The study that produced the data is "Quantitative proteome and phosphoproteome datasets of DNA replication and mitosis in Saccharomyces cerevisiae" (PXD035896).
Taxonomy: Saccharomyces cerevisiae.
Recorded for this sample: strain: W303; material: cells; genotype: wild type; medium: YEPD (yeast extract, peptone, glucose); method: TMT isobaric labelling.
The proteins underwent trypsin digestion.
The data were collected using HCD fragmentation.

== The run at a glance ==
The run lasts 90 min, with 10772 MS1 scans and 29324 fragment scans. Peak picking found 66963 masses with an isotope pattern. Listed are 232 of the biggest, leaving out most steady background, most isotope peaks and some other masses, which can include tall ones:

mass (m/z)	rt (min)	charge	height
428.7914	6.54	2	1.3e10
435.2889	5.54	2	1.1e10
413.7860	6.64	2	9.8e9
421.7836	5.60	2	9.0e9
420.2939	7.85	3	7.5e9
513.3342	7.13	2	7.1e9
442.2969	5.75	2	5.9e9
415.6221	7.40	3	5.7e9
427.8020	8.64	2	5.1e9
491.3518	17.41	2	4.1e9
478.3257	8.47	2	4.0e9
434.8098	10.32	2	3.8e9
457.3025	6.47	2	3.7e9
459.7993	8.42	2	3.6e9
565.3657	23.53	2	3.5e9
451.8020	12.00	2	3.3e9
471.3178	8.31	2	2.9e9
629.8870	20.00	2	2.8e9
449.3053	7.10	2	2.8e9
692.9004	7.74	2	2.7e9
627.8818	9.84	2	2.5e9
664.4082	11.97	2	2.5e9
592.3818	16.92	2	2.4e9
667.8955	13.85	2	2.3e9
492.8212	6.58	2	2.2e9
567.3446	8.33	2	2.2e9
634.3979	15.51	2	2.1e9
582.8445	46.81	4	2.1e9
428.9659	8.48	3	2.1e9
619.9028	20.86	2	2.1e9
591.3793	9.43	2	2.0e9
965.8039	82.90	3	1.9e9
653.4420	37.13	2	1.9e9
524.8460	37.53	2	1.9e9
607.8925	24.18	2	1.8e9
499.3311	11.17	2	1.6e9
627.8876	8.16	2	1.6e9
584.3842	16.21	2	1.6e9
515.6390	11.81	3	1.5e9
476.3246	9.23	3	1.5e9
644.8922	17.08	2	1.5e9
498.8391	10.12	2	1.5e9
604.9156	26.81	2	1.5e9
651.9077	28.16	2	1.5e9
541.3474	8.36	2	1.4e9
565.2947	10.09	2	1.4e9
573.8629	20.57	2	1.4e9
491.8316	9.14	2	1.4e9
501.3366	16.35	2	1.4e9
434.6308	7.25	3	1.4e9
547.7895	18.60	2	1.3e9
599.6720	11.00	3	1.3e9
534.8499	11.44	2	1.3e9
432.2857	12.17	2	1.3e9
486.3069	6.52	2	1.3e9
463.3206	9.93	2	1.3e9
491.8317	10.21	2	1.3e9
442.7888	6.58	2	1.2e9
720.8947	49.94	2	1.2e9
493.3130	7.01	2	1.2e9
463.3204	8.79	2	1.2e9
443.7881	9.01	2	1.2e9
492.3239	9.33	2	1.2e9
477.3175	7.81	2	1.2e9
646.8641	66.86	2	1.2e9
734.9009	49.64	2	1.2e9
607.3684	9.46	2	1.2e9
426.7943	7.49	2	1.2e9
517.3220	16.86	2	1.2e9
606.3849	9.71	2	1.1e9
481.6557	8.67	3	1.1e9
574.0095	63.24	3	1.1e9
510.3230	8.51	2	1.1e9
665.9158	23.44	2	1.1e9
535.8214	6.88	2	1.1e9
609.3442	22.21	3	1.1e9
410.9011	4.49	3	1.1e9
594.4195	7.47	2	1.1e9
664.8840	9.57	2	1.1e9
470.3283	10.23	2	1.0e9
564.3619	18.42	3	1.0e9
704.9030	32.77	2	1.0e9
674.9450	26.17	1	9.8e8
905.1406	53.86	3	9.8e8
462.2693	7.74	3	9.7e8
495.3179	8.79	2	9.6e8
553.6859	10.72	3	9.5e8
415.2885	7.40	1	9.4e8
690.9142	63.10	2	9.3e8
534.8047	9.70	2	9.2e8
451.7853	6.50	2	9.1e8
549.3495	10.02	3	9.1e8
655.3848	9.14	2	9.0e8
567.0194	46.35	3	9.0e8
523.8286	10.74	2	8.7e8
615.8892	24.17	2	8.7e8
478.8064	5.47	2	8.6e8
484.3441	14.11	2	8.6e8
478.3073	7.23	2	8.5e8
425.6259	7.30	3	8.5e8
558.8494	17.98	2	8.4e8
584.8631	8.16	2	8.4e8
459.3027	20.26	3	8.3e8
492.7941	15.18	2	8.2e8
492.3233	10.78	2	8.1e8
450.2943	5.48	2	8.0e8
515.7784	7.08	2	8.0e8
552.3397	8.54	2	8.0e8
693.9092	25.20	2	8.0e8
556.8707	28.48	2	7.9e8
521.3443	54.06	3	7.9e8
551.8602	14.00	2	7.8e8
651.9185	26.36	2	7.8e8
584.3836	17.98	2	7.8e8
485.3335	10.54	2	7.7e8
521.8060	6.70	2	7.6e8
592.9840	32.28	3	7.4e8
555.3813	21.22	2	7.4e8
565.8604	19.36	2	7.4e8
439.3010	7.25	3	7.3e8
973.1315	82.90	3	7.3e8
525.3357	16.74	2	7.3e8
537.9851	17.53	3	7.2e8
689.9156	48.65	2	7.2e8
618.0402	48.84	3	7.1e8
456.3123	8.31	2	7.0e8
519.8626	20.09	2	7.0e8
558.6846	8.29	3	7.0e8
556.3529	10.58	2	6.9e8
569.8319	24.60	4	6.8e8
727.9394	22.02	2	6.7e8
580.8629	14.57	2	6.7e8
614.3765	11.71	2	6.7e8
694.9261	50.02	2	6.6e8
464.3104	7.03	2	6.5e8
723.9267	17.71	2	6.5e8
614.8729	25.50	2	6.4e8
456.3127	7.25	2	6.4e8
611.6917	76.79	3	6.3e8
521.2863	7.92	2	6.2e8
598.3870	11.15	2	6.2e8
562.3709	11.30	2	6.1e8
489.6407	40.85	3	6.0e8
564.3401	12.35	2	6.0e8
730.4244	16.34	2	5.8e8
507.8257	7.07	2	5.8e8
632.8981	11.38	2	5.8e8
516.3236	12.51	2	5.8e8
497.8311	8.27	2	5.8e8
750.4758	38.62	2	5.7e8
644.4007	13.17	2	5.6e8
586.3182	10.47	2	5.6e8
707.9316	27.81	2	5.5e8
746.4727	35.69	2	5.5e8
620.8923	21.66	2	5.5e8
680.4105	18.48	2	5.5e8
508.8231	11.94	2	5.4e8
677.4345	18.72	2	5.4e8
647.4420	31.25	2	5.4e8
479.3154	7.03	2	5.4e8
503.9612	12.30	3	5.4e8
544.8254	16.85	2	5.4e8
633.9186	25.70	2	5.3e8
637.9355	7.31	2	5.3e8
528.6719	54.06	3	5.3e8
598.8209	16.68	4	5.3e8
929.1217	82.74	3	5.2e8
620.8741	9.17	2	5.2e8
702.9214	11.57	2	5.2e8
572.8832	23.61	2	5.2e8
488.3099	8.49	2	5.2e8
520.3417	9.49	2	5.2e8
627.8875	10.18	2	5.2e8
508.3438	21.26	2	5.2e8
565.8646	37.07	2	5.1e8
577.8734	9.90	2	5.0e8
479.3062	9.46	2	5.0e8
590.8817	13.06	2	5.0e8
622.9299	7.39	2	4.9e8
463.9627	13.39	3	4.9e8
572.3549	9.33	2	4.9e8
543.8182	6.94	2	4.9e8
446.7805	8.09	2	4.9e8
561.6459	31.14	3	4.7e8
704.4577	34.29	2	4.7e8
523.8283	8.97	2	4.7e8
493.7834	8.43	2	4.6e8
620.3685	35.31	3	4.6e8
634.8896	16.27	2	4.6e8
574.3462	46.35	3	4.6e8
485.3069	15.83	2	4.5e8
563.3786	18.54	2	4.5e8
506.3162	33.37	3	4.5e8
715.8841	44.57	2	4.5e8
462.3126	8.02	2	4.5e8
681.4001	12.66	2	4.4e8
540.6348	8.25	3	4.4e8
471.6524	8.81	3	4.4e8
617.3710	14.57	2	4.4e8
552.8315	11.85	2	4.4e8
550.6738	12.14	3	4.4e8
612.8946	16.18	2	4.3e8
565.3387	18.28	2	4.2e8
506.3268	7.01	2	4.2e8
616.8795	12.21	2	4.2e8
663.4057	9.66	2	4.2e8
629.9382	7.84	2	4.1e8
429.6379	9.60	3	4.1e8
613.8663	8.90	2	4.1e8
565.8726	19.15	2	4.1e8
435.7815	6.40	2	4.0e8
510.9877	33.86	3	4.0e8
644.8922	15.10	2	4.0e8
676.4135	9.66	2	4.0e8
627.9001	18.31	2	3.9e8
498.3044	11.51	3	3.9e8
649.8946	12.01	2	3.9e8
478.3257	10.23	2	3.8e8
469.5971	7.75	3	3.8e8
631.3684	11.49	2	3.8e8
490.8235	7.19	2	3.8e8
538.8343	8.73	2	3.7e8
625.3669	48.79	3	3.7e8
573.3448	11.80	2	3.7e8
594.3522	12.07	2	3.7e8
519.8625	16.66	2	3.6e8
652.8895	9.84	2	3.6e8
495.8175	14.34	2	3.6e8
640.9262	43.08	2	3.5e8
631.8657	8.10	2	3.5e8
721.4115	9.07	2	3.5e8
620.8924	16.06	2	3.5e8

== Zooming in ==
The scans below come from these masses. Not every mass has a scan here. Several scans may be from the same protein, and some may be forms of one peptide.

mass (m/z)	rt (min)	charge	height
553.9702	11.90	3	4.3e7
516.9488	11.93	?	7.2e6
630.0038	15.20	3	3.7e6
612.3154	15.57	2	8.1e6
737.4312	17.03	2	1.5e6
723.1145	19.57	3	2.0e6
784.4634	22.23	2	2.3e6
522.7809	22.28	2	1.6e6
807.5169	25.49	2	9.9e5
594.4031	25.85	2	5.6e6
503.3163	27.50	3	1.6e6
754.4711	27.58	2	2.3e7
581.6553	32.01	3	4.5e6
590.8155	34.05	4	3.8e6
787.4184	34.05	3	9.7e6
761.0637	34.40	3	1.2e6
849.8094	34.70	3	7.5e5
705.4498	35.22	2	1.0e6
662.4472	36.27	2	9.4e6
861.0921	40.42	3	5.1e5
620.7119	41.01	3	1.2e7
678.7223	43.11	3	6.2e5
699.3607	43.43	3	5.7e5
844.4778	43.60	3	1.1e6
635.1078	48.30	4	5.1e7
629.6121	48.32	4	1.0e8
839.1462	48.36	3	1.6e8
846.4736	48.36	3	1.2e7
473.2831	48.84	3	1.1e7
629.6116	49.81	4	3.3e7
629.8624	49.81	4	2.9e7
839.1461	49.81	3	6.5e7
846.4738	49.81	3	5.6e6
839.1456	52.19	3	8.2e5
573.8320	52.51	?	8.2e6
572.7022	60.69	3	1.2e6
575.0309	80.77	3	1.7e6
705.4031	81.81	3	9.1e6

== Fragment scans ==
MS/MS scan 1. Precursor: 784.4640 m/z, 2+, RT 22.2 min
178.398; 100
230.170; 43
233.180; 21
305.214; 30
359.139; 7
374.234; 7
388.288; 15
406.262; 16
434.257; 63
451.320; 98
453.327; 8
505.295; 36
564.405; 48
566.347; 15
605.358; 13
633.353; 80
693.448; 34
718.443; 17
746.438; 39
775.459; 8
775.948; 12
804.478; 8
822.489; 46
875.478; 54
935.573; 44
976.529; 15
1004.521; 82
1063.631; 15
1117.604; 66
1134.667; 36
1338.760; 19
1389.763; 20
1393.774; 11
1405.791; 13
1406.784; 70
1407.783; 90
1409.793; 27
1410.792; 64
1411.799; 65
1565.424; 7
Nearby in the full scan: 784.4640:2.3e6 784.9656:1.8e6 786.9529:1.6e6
Assignment: (tmtpro)-EAQIEELK(tmtpro)
Confidence: high
Other contenders: none
Source protein: PAB1-binding protein 1 (PBP1, P53297)
Fragment matches: 451.320 y1, 564.405 y2, 693.448 y3, 822.489 y4, 935.573 y5, 1063.631 y6, 1134.667 y7, 434.257 b1, 505.295 b2, 633.353 b3, 746.438 b4, 875.478 b5, 1004.521 b6, 1117.604 b7, 804.478 y4-H2O, 406.262 a1, 605.358 a3, 718.443 a4, 976.529 a6, 775.459 parent-H2O++, 775.948 parent-NH3++, 305.214 tag ion

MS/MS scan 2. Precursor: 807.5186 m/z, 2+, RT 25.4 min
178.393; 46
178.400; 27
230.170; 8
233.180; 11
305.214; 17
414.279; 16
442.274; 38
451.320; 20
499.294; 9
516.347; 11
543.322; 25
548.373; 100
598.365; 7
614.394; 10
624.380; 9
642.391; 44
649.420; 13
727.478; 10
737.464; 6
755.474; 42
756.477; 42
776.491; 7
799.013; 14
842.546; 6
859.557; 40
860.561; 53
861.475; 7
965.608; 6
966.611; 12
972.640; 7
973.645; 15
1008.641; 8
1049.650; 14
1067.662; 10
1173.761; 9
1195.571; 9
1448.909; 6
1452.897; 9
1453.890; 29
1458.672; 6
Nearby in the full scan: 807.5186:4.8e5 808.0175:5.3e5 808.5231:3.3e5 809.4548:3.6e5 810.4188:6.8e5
Assignment: (tmtpro)-HTVLPLTPK(tmtpro)
Confidence: high
Other contenders: none
Source protein: Protein phosphatase type 2A regulatory subunit RTS3 (RTS3, P53289)
Fragment matches: 451.320 y1, 548.373 y2, 649.420 y3, 859.557 y5, 972.640 y6, 442.274 b1, 543.322 b2, 642.391 b3, 755.474 b4, 965.608 b6, 624.380 b3-H2O, 737.464 b4-H2O, 414.279 a1, 614.394 a3, 727.478 a4, 305.214 tag ion

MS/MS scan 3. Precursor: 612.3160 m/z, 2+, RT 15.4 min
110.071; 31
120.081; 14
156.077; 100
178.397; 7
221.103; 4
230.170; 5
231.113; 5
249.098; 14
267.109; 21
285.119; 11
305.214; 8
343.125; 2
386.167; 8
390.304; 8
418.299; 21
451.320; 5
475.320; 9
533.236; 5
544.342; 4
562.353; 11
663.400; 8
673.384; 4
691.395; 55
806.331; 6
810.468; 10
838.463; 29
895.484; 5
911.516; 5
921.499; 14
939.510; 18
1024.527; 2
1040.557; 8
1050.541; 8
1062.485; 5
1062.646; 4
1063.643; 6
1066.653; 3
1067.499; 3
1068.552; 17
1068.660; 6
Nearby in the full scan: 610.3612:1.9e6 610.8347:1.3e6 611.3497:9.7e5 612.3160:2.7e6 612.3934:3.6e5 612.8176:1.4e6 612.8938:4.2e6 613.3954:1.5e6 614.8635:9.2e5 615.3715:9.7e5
Assignment: not identified

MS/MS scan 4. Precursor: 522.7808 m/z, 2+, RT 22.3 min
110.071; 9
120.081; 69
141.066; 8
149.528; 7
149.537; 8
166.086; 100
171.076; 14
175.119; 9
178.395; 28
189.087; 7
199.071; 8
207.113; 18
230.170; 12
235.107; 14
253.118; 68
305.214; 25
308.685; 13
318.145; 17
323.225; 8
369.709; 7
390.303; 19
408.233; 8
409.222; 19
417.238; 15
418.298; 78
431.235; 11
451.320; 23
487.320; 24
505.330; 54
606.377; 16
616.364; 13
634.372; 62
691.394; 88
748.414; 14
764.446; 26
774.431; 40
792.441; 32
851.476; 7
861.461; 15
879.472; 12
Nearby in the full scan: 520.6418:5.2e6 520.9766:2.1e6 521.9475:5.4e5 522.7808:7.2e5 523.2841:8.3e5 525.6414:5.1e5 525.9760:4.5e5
Assignment: (tmtpro)-LSEGTSF
Confidence: high
Other contenders: none
Source protein: Small ribosomal subunit protein eS27A (RPS27A, P35997) (or a close relative)
Fragment matches: 166.086 y1, 253.118 y2, 418.298 b1, 505.330 b2, 634.372 b3, 691.394 b4, 792.441 b5, 879.472 b6, 235.107 y2-H2O, 487.320 b2-H2O, 616.364 b3-H2O, 774.431 b5-H2O, 861.461 b6-H2O, 390.303 a1, 606.377 a3, 764.446 a5, 851.476 a6, 171.076 internal TS-H2O, 189.087 internal TS, 120.081 imm(F), 305.214 tag ion

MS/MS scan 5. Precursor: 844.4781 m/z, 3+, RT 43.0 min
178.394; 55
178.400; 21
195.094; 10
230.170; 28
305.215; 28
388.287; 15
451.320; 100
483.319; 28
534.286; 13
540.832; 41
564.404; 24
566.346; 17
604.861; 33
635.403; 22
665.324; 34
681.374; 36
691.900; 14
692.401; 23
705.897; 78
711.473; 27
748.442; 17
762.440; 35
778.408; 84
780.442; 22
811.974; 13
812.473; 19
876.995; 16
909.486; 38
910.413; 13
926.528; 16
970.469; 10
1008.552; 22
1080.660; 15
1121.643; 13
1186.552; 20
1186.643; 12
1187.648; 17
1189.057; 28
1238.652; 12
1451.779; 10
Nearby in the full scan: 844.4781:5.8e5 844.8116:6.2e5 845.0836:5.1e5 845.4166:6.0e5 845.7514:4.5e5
Assignment: (tmtpro)-K(tmtpro)LDDQW(ox)LVEVDDK(tmtpro)
Confidence: fairly high
Other contenders: none
Source protein: Regulator of ribosome biosynthesis (RRS1, Q08746)
Fragment matches: 451.320 y1, 566.346 y2, 681.374 y3, 780.442 y4, 909.486 y5, 1008.552 y6, 1121.643 y7, 1451.779 y9, 483.319 b3++, 1080.660 b4, 540.832 b4++, 604.861 b5++, 705.897 b6++, 762.440 b7++, 811.974 b8++, 305.215 tag ion, 812.473 b8++ iso1

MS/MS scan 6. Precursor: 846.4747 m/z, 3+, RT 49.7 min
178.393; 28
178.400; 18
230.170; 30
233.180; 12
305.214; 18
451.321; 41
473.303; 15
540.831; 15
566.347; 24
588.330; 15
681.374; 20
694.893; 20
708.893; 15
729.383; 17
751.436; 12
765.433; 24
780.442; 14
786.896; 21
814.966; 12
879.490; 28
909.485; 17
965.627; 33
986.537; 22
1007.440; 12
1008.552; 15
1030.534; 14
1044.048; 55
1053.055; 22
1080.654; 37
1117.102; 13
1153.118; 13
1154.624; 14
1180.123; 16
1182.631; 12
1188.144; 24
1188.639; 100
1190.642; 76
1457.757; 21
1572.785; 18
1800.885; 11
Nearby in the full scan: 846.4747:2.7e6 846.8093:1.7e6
Assignment: not identified

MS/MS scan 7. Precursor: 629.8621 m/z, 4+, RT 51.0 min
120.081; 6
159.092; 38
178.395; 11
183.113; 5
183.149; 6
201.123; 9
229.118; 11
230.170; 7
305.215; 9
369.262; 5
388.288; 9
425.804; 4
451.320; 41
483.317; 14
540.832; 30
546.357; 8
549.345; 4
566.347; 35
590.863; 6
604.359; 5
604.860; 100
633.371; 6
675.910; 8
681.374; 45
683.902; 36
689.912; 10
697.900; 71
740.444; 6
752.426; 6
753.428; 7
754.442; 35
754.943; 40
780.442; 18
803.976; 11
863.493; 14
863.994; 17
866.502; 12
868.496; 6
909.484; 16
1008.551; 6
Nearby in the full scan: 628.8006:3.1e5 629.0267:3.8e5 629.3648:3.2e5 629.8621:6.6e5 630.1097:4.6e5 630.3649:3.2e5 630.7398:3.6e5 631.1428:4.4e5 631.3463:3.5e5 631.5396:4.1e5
Assignment: (tmtpro)-K(tmtpro)LDDQWLVEVDDK(tmtpro) picked at isotope +1
Confidence: high
Other contenders: none
Source protein: Regulator of ribosome biosynthesis (RRS1, Q08746)
Fragment matches: 451.320 y1, 566.347 y2, 681.374 y3, 780.442 y4, 909.484 y5, 1008.551 y6, 369.262 b1++, 425.804 b2++, 483.317 b3++, 540.832 b4++, 604.860 b5++, 697.900 b6++, 754.442 b7++, 803.976 b8++, 868.496 b9++, 201.123 internal LD-CO, 229.118 internal LD, 159.092 imm(W), 305.215 tag ion, 754.943 b7++ iso1

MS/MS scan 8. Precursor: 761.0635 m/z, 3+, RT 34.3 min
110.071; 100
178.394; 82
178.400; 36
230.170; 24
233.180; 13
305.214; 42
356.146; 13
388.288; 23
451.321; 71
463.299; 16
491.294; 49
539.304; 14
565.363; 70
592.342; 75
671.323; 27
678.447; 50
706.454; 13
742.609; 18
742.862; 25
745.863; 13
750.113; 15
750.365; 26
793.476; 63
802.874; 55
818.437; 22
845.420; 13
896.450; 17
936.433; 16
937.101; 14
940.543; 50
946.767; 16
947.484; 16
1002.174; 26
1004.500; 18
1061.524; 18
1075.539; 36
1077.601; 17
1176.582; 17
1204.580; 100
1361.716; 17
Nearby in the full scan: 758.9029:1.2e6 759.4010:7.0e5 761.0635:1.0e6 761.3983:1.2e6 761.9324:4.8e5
Assignment: (tmtpro)-WTPEEGAEHFDINK(tmtpro)
Confidence: high
Other contenders: none
Source protein: PAB1-binding protein 1 (PBP1, P53297)
Fragment matches: 451.321 y1, 565.363 y2, 678.447 y3, 793.476 y4, 940.543 y5, 1077.601 y6, 539.304 y6++, 845.420 y12++, 491.294 b1, 592.342 b2, 818.437 b4, 947.484 b5, 1004.500 b6, 1075.539 b7, 1204.580 b8, 671.323 b9++, 463.299 a1, 1176.582 a8, 356.146 internal PEE, 110.071 imm(H), 305.214 tag ion

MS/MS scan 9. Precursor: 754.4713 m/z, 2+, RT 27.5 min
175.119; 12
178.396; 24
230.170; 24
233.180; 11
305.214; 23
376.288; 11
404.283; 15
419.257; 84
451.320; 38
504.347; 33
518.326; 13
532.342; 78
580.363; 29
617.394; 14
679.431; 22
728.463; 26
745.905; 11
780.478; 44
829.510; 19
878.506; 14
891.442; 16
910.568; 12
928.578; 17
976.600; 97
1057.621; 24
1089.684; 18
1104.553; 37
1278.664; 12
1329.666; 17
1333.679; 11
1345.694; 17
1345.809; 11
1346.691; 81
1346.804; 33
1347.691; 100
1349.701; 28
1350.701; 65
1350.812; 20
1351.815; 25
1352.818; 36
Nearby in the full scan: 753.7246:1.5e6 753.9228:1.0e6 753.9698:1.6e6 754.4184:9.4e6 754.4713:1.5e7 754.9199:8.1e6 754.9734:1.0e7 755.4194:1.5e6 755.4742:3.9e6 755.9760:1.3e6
Assignment: (tmtpro)-NLPVTVEK(tmtpro)
Confidence: high
Other contenders: none
Source protein: Regulator of ribosome biosynthesis (RRS1, Q08746)
Fragment matches: 451.320 y1, 580.363 y2, 679.431 y3, 780.478 y4, 976.600 y6, 1089.684 y7, 419.257 b1, 532.342 b2, 728.463 b4, 829.510 b5, 928.578 b6, 1057.621 b7, 910.568 b6-H2O, 504.347 a2, 305.214 tag ion

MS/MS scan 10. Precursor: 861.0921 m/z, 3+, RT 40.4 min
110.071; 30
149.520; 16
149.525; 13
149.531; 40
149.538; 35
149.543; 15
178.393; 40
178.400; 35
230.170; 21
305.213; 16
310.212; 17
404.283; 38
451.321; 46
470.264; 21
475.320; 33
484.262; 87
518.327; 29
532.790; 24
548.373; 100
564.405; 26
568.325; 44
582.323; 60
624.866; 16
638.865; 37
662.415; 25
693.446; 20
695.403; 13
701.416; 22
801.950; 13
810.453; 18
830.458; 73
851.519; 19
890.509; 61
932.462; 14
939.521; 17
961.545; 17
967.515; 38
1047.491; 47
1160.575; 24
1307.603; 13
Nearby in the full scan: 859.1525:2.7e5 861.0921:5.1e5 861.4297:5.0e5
Assignment: (tmtpro)-VNPSDDDIM(ox)MYESAELK(tmtpro)
Confidence: medium
Other contenders: (tmtpro)-VNPSDDDIMM(ox)YESAELK(tmtpro) (very low)
Source protein: Spindle pole body component SPC42 (SPC42, P36094)
Fragment matches (best match): 451.321 y1, 564.405 y2, 693.446 y3, 851.519 y5, 404.283 b1, 518.327 b2, 932.462 b6, 1047.491 b7, 1160.575 b8, 1307.603 b9, 305.213 tag ion

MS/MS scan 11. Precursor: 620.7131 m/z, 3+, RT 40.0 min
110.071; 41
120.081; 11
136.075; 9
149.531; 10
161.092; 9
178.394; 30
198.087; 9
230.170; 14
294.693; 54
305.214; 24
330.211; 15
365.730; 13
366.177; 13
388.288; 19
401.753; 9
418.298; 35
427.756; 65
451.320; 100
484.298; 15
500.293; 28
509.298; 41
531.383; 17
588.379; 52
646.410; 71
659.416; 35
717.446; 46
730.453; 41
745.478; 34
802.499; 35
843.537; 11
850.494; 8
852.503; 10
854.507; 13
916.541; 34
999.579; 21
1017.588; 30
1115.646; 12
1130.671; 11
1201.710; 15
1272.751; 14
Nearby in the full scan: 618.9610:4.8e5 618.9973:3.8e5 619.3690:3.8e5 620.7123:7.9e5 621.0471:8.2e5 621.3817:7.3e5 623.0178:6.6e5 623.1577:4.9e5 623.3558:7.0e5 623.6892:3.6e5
Assignment: (tmtpro)-ILDVGNTLAAHK(tmtpro)
Confidence: high
Other contenders: none
Source protein: Target of rapamycin complex 1 subunit TCO89 (TCO89, Q08921)
Fragment matches: 451.320 y1, 588.379 y2, 294.693 y2++, 659.416 y3, 330.211 y3++, 730.453 y4, 365.730 y4++, 843.537 y5, 1115.646 y8, 418.298 b1, 531.383 b2, 646.410 b3, 745.478 b4, 802.499 b5, 916.541 b6, 1017.588 b7, 1130.671 b8, 1201.710 b9, 1272.751 b10, 999.579 b7-H2O, 110.071 imm(H), 305.214 tag ion

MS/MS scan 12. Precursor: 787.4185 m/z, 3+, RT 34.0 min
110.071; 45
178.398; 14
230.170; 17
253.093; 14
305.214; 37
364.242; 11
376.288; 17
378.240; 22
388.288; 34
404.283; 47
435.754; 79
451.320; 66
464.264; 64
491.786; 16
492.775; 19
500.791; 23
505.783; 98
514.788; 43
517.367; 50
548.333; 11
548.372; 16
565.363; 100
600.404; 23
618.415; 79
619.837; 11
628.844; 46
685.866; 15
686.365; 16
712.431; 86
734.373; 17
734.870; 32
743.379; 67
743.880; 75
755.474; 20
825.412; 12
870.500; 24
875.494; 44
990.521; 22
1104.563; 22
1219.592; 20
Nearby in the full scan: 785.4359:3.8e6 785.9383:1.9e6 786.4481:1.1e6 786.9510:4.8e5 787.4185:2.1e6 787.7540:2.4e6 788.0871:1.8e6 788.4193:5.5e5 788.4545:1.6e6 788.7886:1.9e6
Assignment: (tmtpro)-VLTHDGTLDNDYFNK(tmtpro)
Confidence: high
Other contenders: none
Source protein: Target of rapamycin complex 1 subunit TCO89 (TCO89, Q08921)
Fragment matches: 451.320 y1, 565.363 y2, 712.431 y3, 875.494 y4, 990.521 y5, 1104.563 y6, 1219.592 y7, 404.283 b1, 517.367 b2, 618.415 b3, 755.474 b4, 378.240 b4++, 870.500 b5, 435.754 b5++, 464.264 b6++, 514.788 b7++, 628.844 b9++, 685.866 b10++, 743.379 b11++, 548.333 y2-NH3, 600.404 b3-H2O, 505.783 b7-H2O++, 619.837 b9-H2O++, 734.373 b11-H2O++, 734.870 b11-NH3++, 376.288 a1, 253.093 internal HD, 110.071 imm(H), 305.214 tag ion, 686.365 b10++ iso1, 743.880 b11++ iso1

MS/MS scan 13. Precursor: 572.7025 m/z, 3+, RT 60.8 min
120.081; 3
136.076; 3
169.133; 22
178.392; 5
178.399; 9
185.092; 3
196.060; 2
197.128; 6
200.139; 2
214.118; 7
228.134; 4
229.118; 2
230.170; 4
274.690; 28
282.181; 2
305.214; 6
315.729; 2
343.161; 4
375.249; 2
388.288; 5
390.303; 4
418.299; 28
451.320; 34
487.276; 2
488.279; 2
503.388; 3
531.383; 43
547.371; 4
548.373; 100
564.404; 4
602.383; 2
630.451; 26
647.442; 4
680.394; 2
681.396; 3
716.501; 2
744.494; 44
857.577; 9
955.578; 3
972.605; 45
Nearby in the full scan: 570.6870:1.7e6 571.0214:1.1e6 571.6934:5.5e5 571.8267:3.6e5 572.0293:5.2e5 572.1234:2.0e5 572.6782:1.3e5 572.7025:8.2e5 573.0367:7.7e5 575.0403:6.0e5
Assignment: (tmtpro)-LIVNLDPVPK(tmtpro)
Confidence: high
Other contenders: none
Source protein: Phosphopantothenate--cysteine ligase CAB2 (CAB2, P40506)
Fragment matches: 451.320 y1, 548.373 y2, 274.690 y2++, 647.442 y3, 418.299 b1, 531.383 b2, 630.451 b3, 744.494 b4, 857.577 b5, 972.605 b6, 955.578 b6-NH3, 390.303 a1, 503.388 a2, 716.501 a4, 169.133 internal PV-CO, 197.128 internal PV, 200.139 internal NL-CO, 214.118 internal VN, 228.134 internal NL, 229.118 internal LD, 343.161 internal NLD, 305.214 tag ion

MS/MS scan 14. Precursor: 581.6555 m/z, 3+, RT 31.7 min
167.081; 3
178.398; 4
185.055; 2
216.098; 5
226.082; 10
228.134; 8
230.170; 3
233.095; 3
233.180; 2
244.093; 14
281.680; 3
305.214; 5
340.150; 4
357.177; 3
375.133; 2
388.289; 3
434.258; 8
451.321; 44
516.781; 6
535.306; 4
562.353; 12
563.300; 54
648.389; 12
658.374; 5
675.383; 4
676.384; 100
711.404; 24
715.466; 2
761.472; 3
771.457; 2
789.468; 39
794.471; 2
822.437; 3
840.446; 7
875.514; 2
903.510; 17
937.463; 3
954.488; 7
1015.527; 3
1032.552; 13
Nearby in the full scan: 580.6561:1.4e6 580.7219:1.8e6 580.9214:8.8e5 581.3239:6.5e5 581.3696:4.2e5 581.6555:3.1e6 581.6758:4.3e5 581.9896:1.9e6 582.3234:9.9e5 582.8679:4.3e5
Assignment: (tmtpro)-EEIINEMEK(tmtpro)
Confidence: high
Other contenders: none
Source protein: Protein phosphatase type 2A regulatory subunit RTS3 (RTS3, P53289)
Fragment matches: 451.321 y1, 711.404 y3, 840.446 y4, 954.488 y5, 434.258 b1, 563.300 b2, 676.384 b3, 789.468 b4, 903.510 b5, 1032.552 b6, 562.353 y2-H2O, 281.680 y2-H2O++, 822.437 y4-H2O, 937.463 y5-NH3, 658.374 b3-H2O, 771.457 b4-H2O, 1015.527 b6-NH3, 535.306 a2, 648.389 a3, 761.472 a4, 875.514 a5, 216.098 internal NE-CO, 226.082 internal NE-H2O, 228.134 internal IN, 244.093 internal NE, 357.177 internal INE, 375.133 internal NEM, 305.214 tag ion

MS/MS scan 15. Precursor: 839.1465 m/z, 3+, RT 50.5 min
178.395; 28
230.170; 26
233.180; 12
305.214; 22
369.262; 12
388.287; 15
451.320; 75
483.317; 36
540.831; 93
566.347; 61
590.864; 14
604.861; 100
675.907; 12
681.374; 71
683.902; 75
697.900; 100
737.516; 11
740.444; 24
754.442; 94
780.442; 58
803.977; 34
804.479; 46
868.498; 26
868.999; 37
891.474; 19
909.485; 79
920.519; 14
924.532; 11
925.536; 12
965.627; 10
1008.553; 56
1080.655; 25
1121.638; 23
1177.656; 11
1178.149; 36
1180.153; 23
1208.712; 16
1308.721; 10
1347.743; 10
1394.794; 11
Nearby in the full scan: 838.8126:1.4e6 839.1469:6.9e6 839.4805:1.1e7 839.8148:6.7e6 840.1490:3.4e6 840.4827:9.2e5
Compared with scan 5, the neutral mass is about 15.99 Da lighter. The peaks in common include that scan's b5++, y1, y2, y3, y4, y5, y6 and y7. Moved by the same mass, divided by the ion's charge: scan 5's b6++ to 697.900, b7++ to 754.442, b8++ to 803.977.
Assignment: (tmtpro)-K(tmtpro)LDDQWLVEVDDK(tmtpro)
Confidence: high
Other contenders: none
Source protein: Regulator of ribosome biosynthesis (RRS1, Q08746)
Fragment matches: 451.320 y1, 566.347 y2, 681.374 y3, 780.442 y4, 909.485 y5, 1008.553 y6, 1121.638 y7, 737.516 b1, 369.262 b1++, 965.627 b3, 483.317 b3++, 1080.655 b4, 540.831 b4++, 1208.712 b5, 604.861 b5++, 1394.794 b6, 697.900 b6++, 754.442 b7++, 803.977 b8++, 868.498 b9++, 891.474 y5-H2O, 305.214 tag ion, 804.479 b8++ iso1, 868.999 b9++ iso1

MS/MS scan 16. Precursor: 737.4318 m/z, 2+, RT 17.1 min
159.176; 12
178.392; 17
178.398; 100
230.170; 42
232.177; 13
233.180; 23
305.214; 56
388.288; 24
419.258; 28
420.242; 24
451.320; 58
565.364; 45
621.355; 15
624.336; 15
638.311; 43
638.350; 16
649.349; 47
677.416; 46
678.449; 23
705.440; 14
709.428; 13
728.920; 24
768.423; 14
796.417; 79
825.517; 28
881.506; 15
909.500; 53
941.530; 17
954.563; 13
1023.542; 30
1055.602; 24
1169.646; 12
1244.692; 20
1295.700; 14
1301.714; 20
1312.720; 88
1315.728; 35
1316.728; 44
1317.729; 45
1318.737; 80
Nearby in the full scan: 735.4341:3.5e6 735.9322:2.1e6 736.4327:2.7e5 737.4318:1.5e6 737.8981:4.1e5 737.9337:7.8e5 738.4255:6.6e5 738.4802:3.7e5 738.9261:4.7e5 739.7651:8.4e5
Assignment: (tmtpro)-NTEFINK(tmtpro)
Confidence: high
Other contenders: none
Source protein: Spindle pole body component SPC42 (SPC42, P36094)
Fragment matches: 451.320 y1, 565.364 y2, 678.449 y3, 825.517 y4, 954.563 y5, 1055.602 y6, 419.258 b1, 649.349 b3, 796.417 b4, 909.500 b5, 1023.542 b6, 621.355 a3, 768.423 a4, 881.506 a5, 728.920 parent-NH3++, 305.214 tag ion

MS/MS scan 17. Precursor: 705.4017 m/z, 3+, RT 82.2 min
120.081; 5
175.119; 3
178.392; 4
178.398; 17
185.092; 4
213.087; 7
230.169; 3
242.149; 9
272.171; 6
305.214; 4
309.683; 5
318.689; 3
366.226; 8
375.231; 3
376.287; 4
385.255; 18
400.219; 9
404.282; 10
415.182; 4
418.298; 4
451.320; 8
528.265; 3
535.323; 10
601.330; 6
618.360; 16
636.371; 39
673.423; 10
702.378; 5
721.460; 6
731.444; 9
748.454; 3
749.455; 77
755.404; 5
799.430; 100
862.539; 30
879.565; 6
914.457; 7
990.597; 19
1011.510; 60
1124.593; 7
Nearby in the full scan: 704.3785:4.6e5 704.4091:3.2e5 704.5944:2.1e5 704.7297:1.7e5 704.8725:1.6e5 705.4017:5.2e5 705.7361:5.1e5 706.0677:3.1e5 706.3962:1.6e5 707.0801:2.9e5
Assignment: (tmtpro)-VMTLLQLPDPTTDLPR
Confidence: high
Other contenders: none
Source protein: Regulator of ribosome biosynthesis (RRS1, Q08746)
Fragment matches: 175.119 y1, 272.171 y2, 385.255 y3, 601.330 y5, 702.378 y6, 799.430 y7, 400.219 y7++, 914.457 y8, 1011.510 y9, 1124.593 y10, 404.282 b1, 535.323 b2, 636.371 b3, 749.455 b4, 862.539 b5, 990.597 b6, 618.360 b3-H2O, 731.444 b4-H2O, 376.287 a1, 721.460 a4, 185.092 internal PD-CO, 213.087 internal PD, 242.149 internal LQ, 415.182 internal DPTT, 528.265 internal PTTDL, 305.214 tag ion

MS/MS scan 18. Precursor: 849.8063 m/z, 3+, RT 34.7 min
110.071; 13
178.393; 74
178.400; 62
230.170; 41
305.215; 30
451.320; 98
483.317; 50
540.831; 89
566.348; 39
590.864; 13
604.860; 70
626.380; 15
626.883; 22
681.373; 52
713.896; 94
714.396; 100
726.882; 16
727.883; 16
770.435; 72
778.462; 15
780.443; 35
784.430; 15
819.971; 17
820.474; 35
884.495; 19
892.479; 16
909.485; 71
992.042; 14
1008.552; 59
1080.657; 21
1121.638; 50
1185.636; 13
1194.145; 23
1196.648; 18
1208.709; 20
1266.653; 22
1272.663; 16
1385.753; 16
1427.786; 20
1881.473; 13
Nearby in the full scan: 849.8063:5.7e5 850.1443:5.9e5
Against scan 15, the neutral mass is about 31.98 Da heavier. Shared peaks include scan 15's b5++, y1, y2, y3, y4, y5, y6 and y7. Shifted by that mass, divided by the ion's charge: that scan's b6++ to 713.896, b7++ to 770.435, b8++ to 819.971, b9++ to 884.495.
Assignment: (tmtpro)-K(tmtpro)LDDQW(diox)LVEVDDK(tmtpro)
Confidence: fairly high
Other contenders: none
Source protein: Regulator of ribosome biosynthesis (RRS1, Q08746)
Fragment matches: 451.320 y1, 566.348 y2, 681.373 y3, 780.443 y4, 909.485 y5, 1008.552 y6, 1121.638 y7, 483.317 b3++, 1080.657 b4, 540.831 b4++, 1208.709 b5, 604.860 b5++, 713.896 b6++, 770.435 b7++, 819.971 b8++, 884.495 b9++, 305.215 tag ion, 714.396 b6++ iso1

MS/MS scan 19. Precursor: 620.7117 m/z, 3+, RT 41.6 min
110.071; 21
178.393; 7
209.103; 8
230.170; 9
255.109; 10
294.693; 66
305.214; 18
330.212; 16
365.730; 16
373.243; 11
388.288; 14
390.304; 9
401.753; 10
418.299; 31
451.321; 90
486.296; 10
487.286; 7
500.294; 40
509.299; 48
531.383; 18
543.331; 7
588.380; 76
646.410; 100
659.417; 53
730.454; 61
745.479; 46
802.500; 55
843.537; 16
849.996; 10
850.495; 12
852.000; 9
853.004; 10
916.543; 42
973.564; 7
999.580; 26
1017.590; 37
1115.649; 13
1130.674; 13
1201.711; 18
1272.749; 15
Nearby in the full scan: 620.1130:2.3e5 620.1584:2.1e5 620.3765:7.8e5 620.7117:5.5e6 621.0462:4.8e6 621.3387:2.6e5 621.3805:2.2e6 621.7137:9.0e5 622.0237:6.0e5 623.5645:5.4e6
Same precursor as scan 11, but 2 min later. Shared peaks include that scan's y2, y2++, y3, y3++, y4, y4++, y5 and y8.
Assignment: (tmtpro)-ILDVGNTLAAHK(tmtpro)
Confidence: high
Other contenders: none
Source protein: Target of rapamycin complex 1 subunit TCO89 (TCO89, Q08921)
Fragment matches: 451.321 y1, 588.380 y2, 294.693 y2++, 659.417 y3, 330.212 y3++, 730.454 y4, 365.730 y4++, 843.537 y5, 1115.649 y8, 418.299 b1, 531.383 b2, 646.410 b3, 745.479 b4, 802.500 b5, 916.543 b6, 1017.590 b7, 1130.674 b8, 1201.711 b9, 1272.749 b10, 999.580 b7-H2O, 390.304 a1, 209.103 internal AH, 110.071 imm(H), 305.214 tag ion

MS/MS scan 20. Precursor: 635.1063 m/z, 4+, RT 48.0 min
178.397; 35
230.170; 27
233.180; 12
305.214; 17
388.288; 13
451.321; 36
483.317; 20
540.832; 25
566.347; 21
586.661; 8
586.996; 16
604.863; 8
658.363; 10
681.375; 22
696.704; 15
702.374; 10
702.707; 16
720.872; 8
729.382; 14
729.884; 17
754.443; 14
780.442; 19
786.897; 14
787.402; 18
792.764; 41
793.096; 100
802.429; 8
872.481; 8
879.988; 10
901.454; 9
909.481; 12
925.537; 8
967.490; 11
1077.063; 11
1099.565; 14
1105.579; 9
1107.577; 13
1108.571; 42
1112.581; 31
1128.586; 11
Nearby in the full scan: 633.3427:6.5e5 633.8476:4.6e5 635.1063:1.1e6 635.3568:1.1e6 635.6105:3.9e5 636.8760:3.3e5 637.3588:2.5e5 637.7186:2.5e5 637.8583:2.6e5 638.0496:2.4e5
Compared with scan 15, the neutral mass is about 21.98 Da heavier. The peaks in common include that scan's b3++, b4++, b5++, b7++, y1, y2, y3 and y4.
Assignment: (tmtpro)-K(tmtpro)LDDQWLVEVDDK(tmtpro) and a sodium ion in place of a proton (+21.982 Da), position not fixed by the fragments
Confidence: fairly high
Other contenders: none
Source protein: Regulator of ribosome biosynthesis (RRS1, Q08746)
Fragment matches: 451.321 y1, 566.347 y2, 681.375 y3, 780.442 y4, 729.382 y9++, 786.897 y10++, 483.317 b3++, 540.832 b4++, 604.863 b5++, 754.443 b7++, 720.872 y9-NH3++, 305.214 tag ion, 729.884 y9++ iso1, 787.402 y10++ iso1

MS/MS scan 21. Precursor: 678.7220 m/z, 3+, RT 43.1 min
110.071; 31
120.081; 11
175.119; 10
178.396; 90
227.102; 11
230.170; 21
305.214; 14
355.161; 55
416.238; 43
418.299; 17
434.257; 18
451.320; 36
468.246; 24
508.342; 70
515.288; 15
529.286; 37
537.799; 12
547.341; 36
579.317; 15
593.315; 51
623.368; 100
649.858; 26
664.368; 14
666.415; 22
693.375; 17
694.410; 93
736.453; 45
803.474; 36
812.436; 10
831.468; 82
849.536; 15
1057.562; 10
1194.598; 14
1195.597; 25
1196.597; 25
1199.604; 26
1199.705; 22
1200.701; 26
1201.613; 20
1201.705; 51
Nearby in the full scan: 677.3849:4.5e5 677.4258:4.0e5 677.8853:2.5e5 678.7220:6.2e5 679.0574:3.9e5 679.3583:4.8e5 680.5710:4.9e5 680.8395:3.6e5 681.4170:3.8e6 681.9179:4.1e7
Assignment: (tmtpro)-ELFHPEQLIN(deam)GK(tmtpro)
Confidence: high
Other contenders: none
Source protein: Tubulin alpha-3 chain (TUB3, P09734)
Fragment matches: 451.320 y1, 508.342 y2, 623.368 y3, 736.453 y4, 849.536 y5, 434.257 b1, 547.341 b2, 694.410 b3, 831.468 b4, 416.238 b4++, 1057.562 b6, 529.286 b6++, 593.315 b7++, 649.858 b8++, 666.415 a3, 803.474 a4, 227.102 internal PE, 355.161 internal PEQ, 468.246 internal PEQL, 110.071 imm(H), 120.081 imm(F), 305.214 tag ion

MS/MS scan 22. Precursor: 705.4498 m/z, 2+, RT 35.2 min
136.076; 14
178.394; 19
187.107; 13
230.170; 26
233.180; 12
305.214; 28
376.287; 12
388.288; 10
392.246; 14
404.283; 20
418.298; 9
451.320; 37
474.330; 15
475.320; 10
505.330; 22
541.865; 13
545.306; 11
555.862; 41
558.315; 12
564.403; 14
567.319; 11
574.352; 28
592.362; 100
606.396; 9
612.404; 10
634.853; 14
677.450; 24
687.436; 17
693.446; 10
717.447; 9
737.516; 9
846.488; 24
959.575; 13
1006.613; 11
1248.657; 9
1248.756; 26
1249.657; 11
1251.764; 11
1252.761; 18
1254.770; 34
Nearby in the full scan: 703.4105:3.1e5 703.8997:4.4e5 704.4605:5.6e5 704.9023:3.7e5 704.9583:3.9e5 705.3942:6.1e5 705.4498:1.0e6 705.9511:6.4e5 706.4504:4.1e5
Assignment: (tmtpro)-VAELELK(tmtpro)
Confidence: high
Other contenders: none
Source protein: PAB1-binding protein 1 (PBP1, P53297) (or a close relative)
Fragment matches: 451.320 y1, 564.403 y2, 693.446 y3, 1006.613 y6, 404.283 b1, 475.320 b2, 717.447 b4, 846.488 b5, 959.575 b6, 376.287 a1, 305.214 tag ion

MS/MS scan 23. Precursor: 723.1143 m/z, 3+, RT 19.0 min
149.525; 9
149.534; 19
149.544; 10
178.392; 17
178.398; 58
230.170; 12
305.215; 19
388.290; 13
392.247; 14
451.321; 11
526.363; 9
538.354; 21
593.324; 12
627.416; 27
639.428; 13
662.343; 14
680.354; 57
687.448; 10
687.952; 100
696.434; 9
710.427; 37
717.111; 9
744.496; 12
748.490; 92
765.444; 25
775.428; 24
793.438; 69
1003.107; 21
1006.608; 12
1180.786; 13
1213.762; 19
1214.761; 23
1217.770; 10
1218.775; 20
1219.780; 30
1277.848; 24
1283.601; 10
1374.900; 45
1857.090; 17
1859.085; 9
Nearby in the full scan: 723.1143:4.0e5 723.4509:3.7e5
Assignment: (tmtpro)-SNSSLPPK(tmtpro)PISK(tmtpro)
Confidence: high
Other contenders: none
Source protein: PAB1-binding protein 1 (PBP1, P53297)
Fragment matches: 451.321 y1, 538.354 y2, 748.490 y4, 1180.786 y5, 1277.848 y6, 639.428 y6++, 1374.900 y7, 687.952 y7++, 744.496 y8++, 392.247 b1, 593.324 b3, 680.354 b4, 793.438 b5, 710.427 b8++, 662.343 b4-H2O, 775.428 b5-H2O, 765.444 a5, 717.111 parent-H2O+++, 627.416 internal PPK(tmtpro), 305.215 tag ion

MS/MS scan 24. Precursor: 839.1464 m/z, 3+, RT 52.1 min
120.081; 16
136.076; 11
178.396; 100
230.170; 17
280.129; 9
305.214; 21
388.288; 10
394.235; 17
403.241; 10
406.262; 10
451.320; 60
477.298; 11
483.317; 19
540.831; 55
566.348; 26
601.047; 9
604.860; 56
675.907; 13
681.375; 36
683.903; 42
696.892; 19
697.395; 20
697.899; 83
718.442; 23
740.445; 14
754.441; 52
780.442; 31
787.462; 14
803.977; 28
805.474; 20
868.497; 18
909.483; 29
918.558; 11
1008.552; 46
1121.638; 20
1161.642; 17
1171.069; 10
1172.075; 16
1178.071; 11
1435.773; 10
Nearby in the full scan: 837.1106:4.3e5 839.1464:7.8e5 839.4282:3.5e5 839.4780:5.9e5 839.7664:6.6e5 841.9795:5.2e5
The same precursor as scan 15, but 2 min later. The peaks in common include that scan's b9++, y1, y2, y3, y4, y5, y6 and y7.
Assignment: (tmtpro)-K(tmtpro)LDDQWLVEVDDK(tmtpro)
Confidence: high
Other contenders: none
Source protein: Regulator of ribosome biosynthesis (RRS1, Q08746)
Fragment matches: 451.320 y1, 566.348 y2, 681.375 y3, 780.442 y4, 909.483 y5, 1008.552 y6, 1121.638 y7, 1435.773 y9, 483.317 b3++, 540.831 b4++, 604.860 b5++, 697.899 b6++, 754.441 b7++, 803.977 b8++, 868.497 b9++, 305.214 tag ion

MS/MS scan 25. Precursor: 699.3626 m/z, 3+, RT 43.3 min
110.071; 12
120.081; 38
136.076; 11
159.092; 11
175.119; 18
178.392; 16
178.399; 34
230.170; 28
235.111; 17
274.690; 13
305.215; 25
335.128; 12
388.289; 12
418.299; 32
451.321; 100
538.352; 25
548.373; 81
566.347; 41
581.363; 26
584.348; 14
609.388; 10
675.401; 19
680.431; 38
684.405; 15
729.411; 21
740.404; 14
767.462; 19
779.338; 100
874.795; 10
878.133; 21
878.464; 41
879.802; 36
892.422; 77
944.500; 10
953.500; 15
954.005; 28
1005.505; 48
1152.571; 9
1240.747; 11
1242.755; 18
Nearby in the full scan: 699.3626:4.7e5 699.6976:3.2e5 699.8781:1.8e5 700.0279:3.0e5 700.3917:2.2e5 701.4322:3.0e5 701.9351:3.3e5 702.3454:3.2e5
Assignment: (tmtpro)-DEDDLLFTNYDK(tmtpro)
Confidence: fairly high
Other contenders: none
Source protein: Target of rapamycin complex 1 subunit TCO89 (TCO89, Q08921)
Fragment matches: 451.321 y1, 566.347 y2, 729.411 y3, 944.500 y5, 779.338 b4, 892.422 b5, 1005.505 b6, 1152.571 b7, 120.081 imm(F), 136.076 imm(Y), 305.215 tag ion

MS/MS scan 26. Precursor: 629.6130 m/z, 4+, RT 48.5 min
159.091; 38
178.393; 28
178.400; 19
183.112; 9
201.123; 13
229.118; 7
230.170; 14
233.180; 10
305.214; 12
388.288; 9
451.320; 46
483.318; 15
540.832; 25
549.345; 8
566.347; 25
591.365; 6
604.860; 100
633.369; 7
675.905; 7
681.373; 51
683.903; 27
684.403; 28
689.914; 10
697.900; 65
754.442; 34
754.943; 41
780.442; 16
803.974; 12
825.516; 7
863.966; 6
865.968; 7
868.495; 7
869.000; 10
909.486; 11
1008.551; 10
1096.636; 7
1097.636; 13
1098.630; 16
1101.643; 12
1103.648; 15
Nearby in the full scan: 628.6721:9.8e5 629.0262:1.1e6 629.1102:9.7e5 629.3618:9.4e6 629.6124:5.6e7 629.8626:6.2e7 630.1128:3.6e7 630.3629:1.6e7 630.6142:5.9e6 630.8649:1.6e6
The same neutral mass as scan 15, in a different charge state, but 2 min earlier. Recurring here: that scan's b8++, b9++, y1, y2, y3, y4, y5 and y6.
Assignment: (tmtpro)-K(tmtpro)LDDQWLVEVDDK(tmtpro)
Confidence: high
Other contenders: none
Source protein: Regulator of ribosome biosynthesis (RRS1, Q08746)
Fragment matches: 451.320 y1, 566.347 y2, 681.373 y3, 780.442 y4, 909.486 y5, 1008.551 y6, 483.318 b3++, 540.832 b4++, 604.860 b5++, 697.900 b6++, 754.442 b7++, 803.974 b8++, 868.495 b9++, 201.123 internal LD-CO, 229.118 internal LD, 159.091 imm(W), 305.214 tag ion, 754.943 b7++ iso1, 869.000 b9++ iso1

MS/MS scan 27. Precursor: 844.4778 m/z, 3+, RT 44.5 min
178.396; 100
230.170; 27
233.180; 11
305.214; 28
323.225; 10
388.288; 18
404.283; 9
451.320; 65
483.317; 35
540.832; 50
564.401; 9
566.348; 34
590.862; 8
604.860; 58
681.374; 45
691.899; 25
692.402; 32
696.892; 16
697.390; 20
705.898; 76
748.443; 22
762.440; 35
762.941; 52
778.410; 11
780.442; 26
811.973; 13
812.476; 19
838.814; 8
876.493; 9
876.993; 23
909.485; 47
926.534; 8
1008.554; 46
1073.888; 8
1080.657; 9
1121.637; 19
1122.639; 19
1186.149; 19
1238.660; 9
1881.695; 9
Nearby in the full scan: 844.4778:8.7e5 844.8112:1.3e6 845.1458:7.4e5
The same precursor as scan 5, but 2 min later. Recurring here: that scan's b8++, y1, y2, y3, y4, y5, y6 and y7.
Assignment: (tmtpro)-K(tmtpro)LDDQW(ox)LVEVDDK(tmtpro)
Confidence: fairly high
Other contenders: none
Source protein: Regulator of ribosome biosynthesis (RRS1, Q08746)
Fragment matches: 451.320 y1, 566.348 y2, 681.374 y3, 780.442 y4, 909.485 y5, 1008.554 y6, 1121.637 y7, 483.317 b3++, 1080.657 b4, 540.832 b4++, 604.860 b5++, 705.898 b6++, 762.440 b7++, 811.973 b8++, 876.493 b9++, 696.892 b6-H2O++, 697.390 b6-NH3++, 305.214 tag ion, 762.941 b7++ iso1, 812.476 b8++ iso1, 1122.639 y7 iso1

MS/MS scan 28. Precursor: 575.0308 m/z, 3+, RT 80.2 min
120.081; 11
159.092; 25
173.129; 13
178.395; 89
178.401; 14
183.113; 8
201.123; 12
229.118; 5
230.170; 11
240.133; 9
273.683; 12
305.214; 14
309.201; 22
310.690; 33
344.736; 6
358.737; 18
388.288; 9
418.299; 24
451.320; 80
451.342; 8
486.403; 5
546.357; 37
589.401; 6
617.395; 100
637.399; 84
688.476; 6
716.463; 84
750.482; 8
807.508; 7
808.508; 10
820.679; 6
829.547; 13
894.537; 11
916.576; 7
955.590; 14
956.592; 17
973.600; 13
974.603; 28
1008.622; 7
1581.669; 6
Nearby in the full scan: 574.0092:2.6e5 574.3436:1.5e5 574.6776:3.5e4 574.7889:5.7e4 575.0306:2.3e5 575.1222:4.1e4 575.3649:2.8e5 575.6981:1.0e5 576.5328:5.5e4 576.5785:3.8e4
Assignment: (tmtpro)-IQAVLSGIWK(tmtpro)
Confidence: high
Other contenders: none
Source protein: Target of rapamycin complex 1 subunit TCO89 (TCO89, Q08921)
Fragment matches: 451.320 y1, 637.399 y2, 750.482 y3, 807.508 y4, 894.537 y5, 418.299 b1, 546.357 b2, 617.395 b3, 716.463 b4, 829.547 b5, 916.576 b6, 973.600 b7, 310.690 y2-NH3++, 955.590 b7-H2O, 589.401 a3, 173.129 internal LS-CO, 183.113 internal LS-H2O, 201.123 internal LS, 159.092 imm(W), 305.214 tag ion, 956.592 b7-H2O iso1

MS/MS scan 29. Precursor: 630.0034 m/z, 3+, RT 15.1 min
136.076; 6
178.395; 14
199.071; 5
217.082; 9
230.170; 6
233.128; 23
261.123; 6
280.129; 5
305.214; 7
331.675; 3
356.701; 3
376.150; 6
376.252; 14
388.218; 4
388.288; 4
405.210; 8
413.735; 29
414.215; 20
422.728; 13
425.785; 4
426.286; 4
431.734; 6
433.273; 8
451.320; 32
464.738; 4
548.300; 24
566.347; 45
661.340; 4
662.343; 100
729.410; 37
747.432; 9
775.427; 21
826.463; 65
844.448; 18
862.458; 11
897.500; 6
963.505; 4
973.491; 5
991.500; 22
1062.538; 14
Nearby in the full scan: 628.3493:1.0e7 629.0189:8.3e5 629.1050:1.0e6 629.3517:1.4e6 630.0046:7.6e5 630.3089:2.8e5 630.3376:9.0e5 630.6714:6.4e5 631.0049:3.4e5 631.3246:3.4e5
Assignment: (tmtpro)-AGDNISEAPYDK(tmtpro)
Confidence: high
Other contenders: none
Source protein: Target of rapamycin complex 1 subunit TCO89 (TCO89, Q08921)
Fragment matches: 451.320 y1, 566.347 y2, 729.410 y3, 826.463 y4, 413.735 y4++, 897.500 y5, 376.252 b1, 433.273 b2, 548.300 b3, 662.343 b4, 775.427 b5, 862.458 b6, 991.500 b7, 1062.538 b8, 844.448 b6-H2O, 973.491 b7-H2O, 747.432 a5, 963.505 a7, 199.071 internal SE-H2O, 217.082 internal SE, 233.128 internal PY-CO, 261.123 internal PY, 376.150 internal PYD, 136.076 imm(Y), 305.214 tag ion

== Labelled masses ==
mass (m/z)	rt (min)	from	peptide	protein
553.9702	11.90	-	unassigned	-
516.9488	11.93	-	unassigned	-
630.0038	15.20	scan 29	(tmtpro)-AGDNISEAPYDK(tmtpro)	TCO89
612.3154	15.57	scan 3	unassigned	-
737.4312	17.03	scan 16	(tmtpro)-NTEFINK(tmtpro)	SPC42
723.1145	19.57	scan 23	(tmtpro)-SNSSLPPK(tmtpro)PISK(tmtpro)	PBP1
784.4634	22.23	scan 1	(tmtpro)-EAQIEELK(tmtpro)	PBP1
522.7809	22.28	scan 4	(tmtpro)-LSEGTSF	RPS27A (or a close relative)
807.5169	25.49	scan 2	(tmtpro)-HTVLPLTPK(tmtpro)	RTS3
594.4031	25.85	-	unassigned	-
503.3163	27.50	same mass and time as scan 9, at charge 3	(tmtpro)-NLPVTVEK(tmtpro)	RRS1
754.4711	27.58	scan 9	(tmtpro)-NLPVTVEK(tmtpro)	RRS1
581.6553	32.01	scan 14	(tmtpro)-EEIINEMEK(tmtpro)	RTS3
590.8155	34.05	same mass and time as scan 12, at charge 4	(tmtpro)-VLTHDGTLDNDYFNK(tmtpro)	TCO89
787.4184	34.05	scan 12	(tmtpro)-VLTHDGTLDNDYFNK(tmtpro)	TCO89
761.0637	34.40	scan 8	(tmtpro)-WTPEEGAEHFDINK(tmtpro)	PBP1
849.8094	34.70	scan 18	(tmtpro)-K(tmtpro)LDDQW(diox)LVEVDDK(tmtpro)	RRS1
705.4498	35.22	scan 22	(tmtpro)-VAELELK(tmtpro)	PBP1 (or a close relative)
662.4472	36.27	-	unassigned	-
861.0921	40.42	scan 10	(tmtpro)-VNPSDDDIM(ox)MYESAELK(tmtpro) (site uncertain)	SPC42
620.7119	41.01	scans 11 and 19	(tmtpro)-ILDVGNTLAAHK(tmtpro)	TCO89
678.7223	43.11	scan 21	(tmtpro)-ELFHPEQLIN(deam)GK(tmtpro)	TUB3
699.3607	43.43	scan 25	(tmtpro)-DEDDLLFTNYDK(tmtpro)	TCO89
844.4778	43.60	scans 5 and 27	(tmtpro)-K(tmtpro)LDDQW(ox)LVEVDDK(tmtpro)	RRS1
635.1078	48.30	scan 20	(tmtpro)-K(tmtpro)LDDQWLVEVDDK(tmtpro) with a sodium ion in place of a proton (+21.982 Da) (unlocalised)	RRS1
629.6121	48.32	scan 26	(tmtpro)-K(tmtpro)LDDQWLVEVDDK(tmtpro)	RRS1
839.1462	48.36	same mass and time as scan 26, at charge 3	(tmtpro)-K(tmtpro)LDDQWLVEVDDK(tmtpro)	RRS1
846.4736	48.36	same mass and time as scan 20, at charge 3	(tmtpro)-K(tmtpro)LDDQWLVEVDDK(tmtpro) + a sodium ion in place of a proton (+21.982 Da) (site open)	RRS1
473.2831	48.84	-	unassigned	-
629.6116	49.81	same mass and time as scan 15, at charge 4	(tmtpro)-K(tmtpro)LDDQWLVEVDDK(tmtpro)	RRS1
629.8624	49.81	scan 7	(tmtpro)-K(tmtpro)LDDQWLVEVDDK(tmtpro) picked at isotope +1	RRS1
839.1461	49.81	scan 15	(tmtpro)-K(tmtpro)LDDQWLVEVDDK(tmtpro)	RRS1
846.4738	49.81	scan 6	unassigned	-
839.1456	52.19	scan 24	(tmtpro)-K(tmtpro)LDDQWLVEVDDK(tmtpro)	RRS1
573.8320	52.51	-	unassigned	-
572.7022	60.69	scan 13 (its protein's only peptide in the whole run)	(tmtpro)-LIVNLDPVPK(tmtpro)	CAB2 (rests on one peptide)
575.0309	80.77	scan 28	(tmtpro)-IQAVLSGIWK(tmtpro)	TCO89
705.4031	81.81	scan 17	(tmtpro)-VMTLLQLPDPTTDLPR	RRS1

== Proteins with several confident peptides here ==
- Scans 1, 8, 22 and 23: 4 peptides of PAB1-binding protein 1 (PBP1, P53297). These scans cover residues 125-131, 192-205, 381-388 and 417-428 of its 722 residues. 1 of the peptides could also come from a close relative.
- Scans 2 and 14: 2 peptides of Protein phosphatase type 2A regulatory subunit RTS3 (RTS3, P53289). These scans cover residues 66-74 and 146-154 of its 263 residues.
- Scans 5, 7, 9, 15, 17, 18, 20, 24, 26 and 27: 3 peptides of Regulator of ribosome biosynthesis (RRS1, Q08746). These scans cover residues 8-15, 86-101 and 153-165 of its 203 residues.
- Scans 10 and 16: 2 peptides of Spindle pole body component SPC42 (SPC42, P36094). These scans cover residues 58-64 and 243-259 of its 363 residues.
- Scans 11, 12, 19, 25, 28 and 29: 5 peptides of Target of rapamycin complex 1 subunit TCO89 (TCO89, Q08921). These scans cover residues 50-64, 300-311, 315-326, 685-696 and 710-719 of its 799 residues.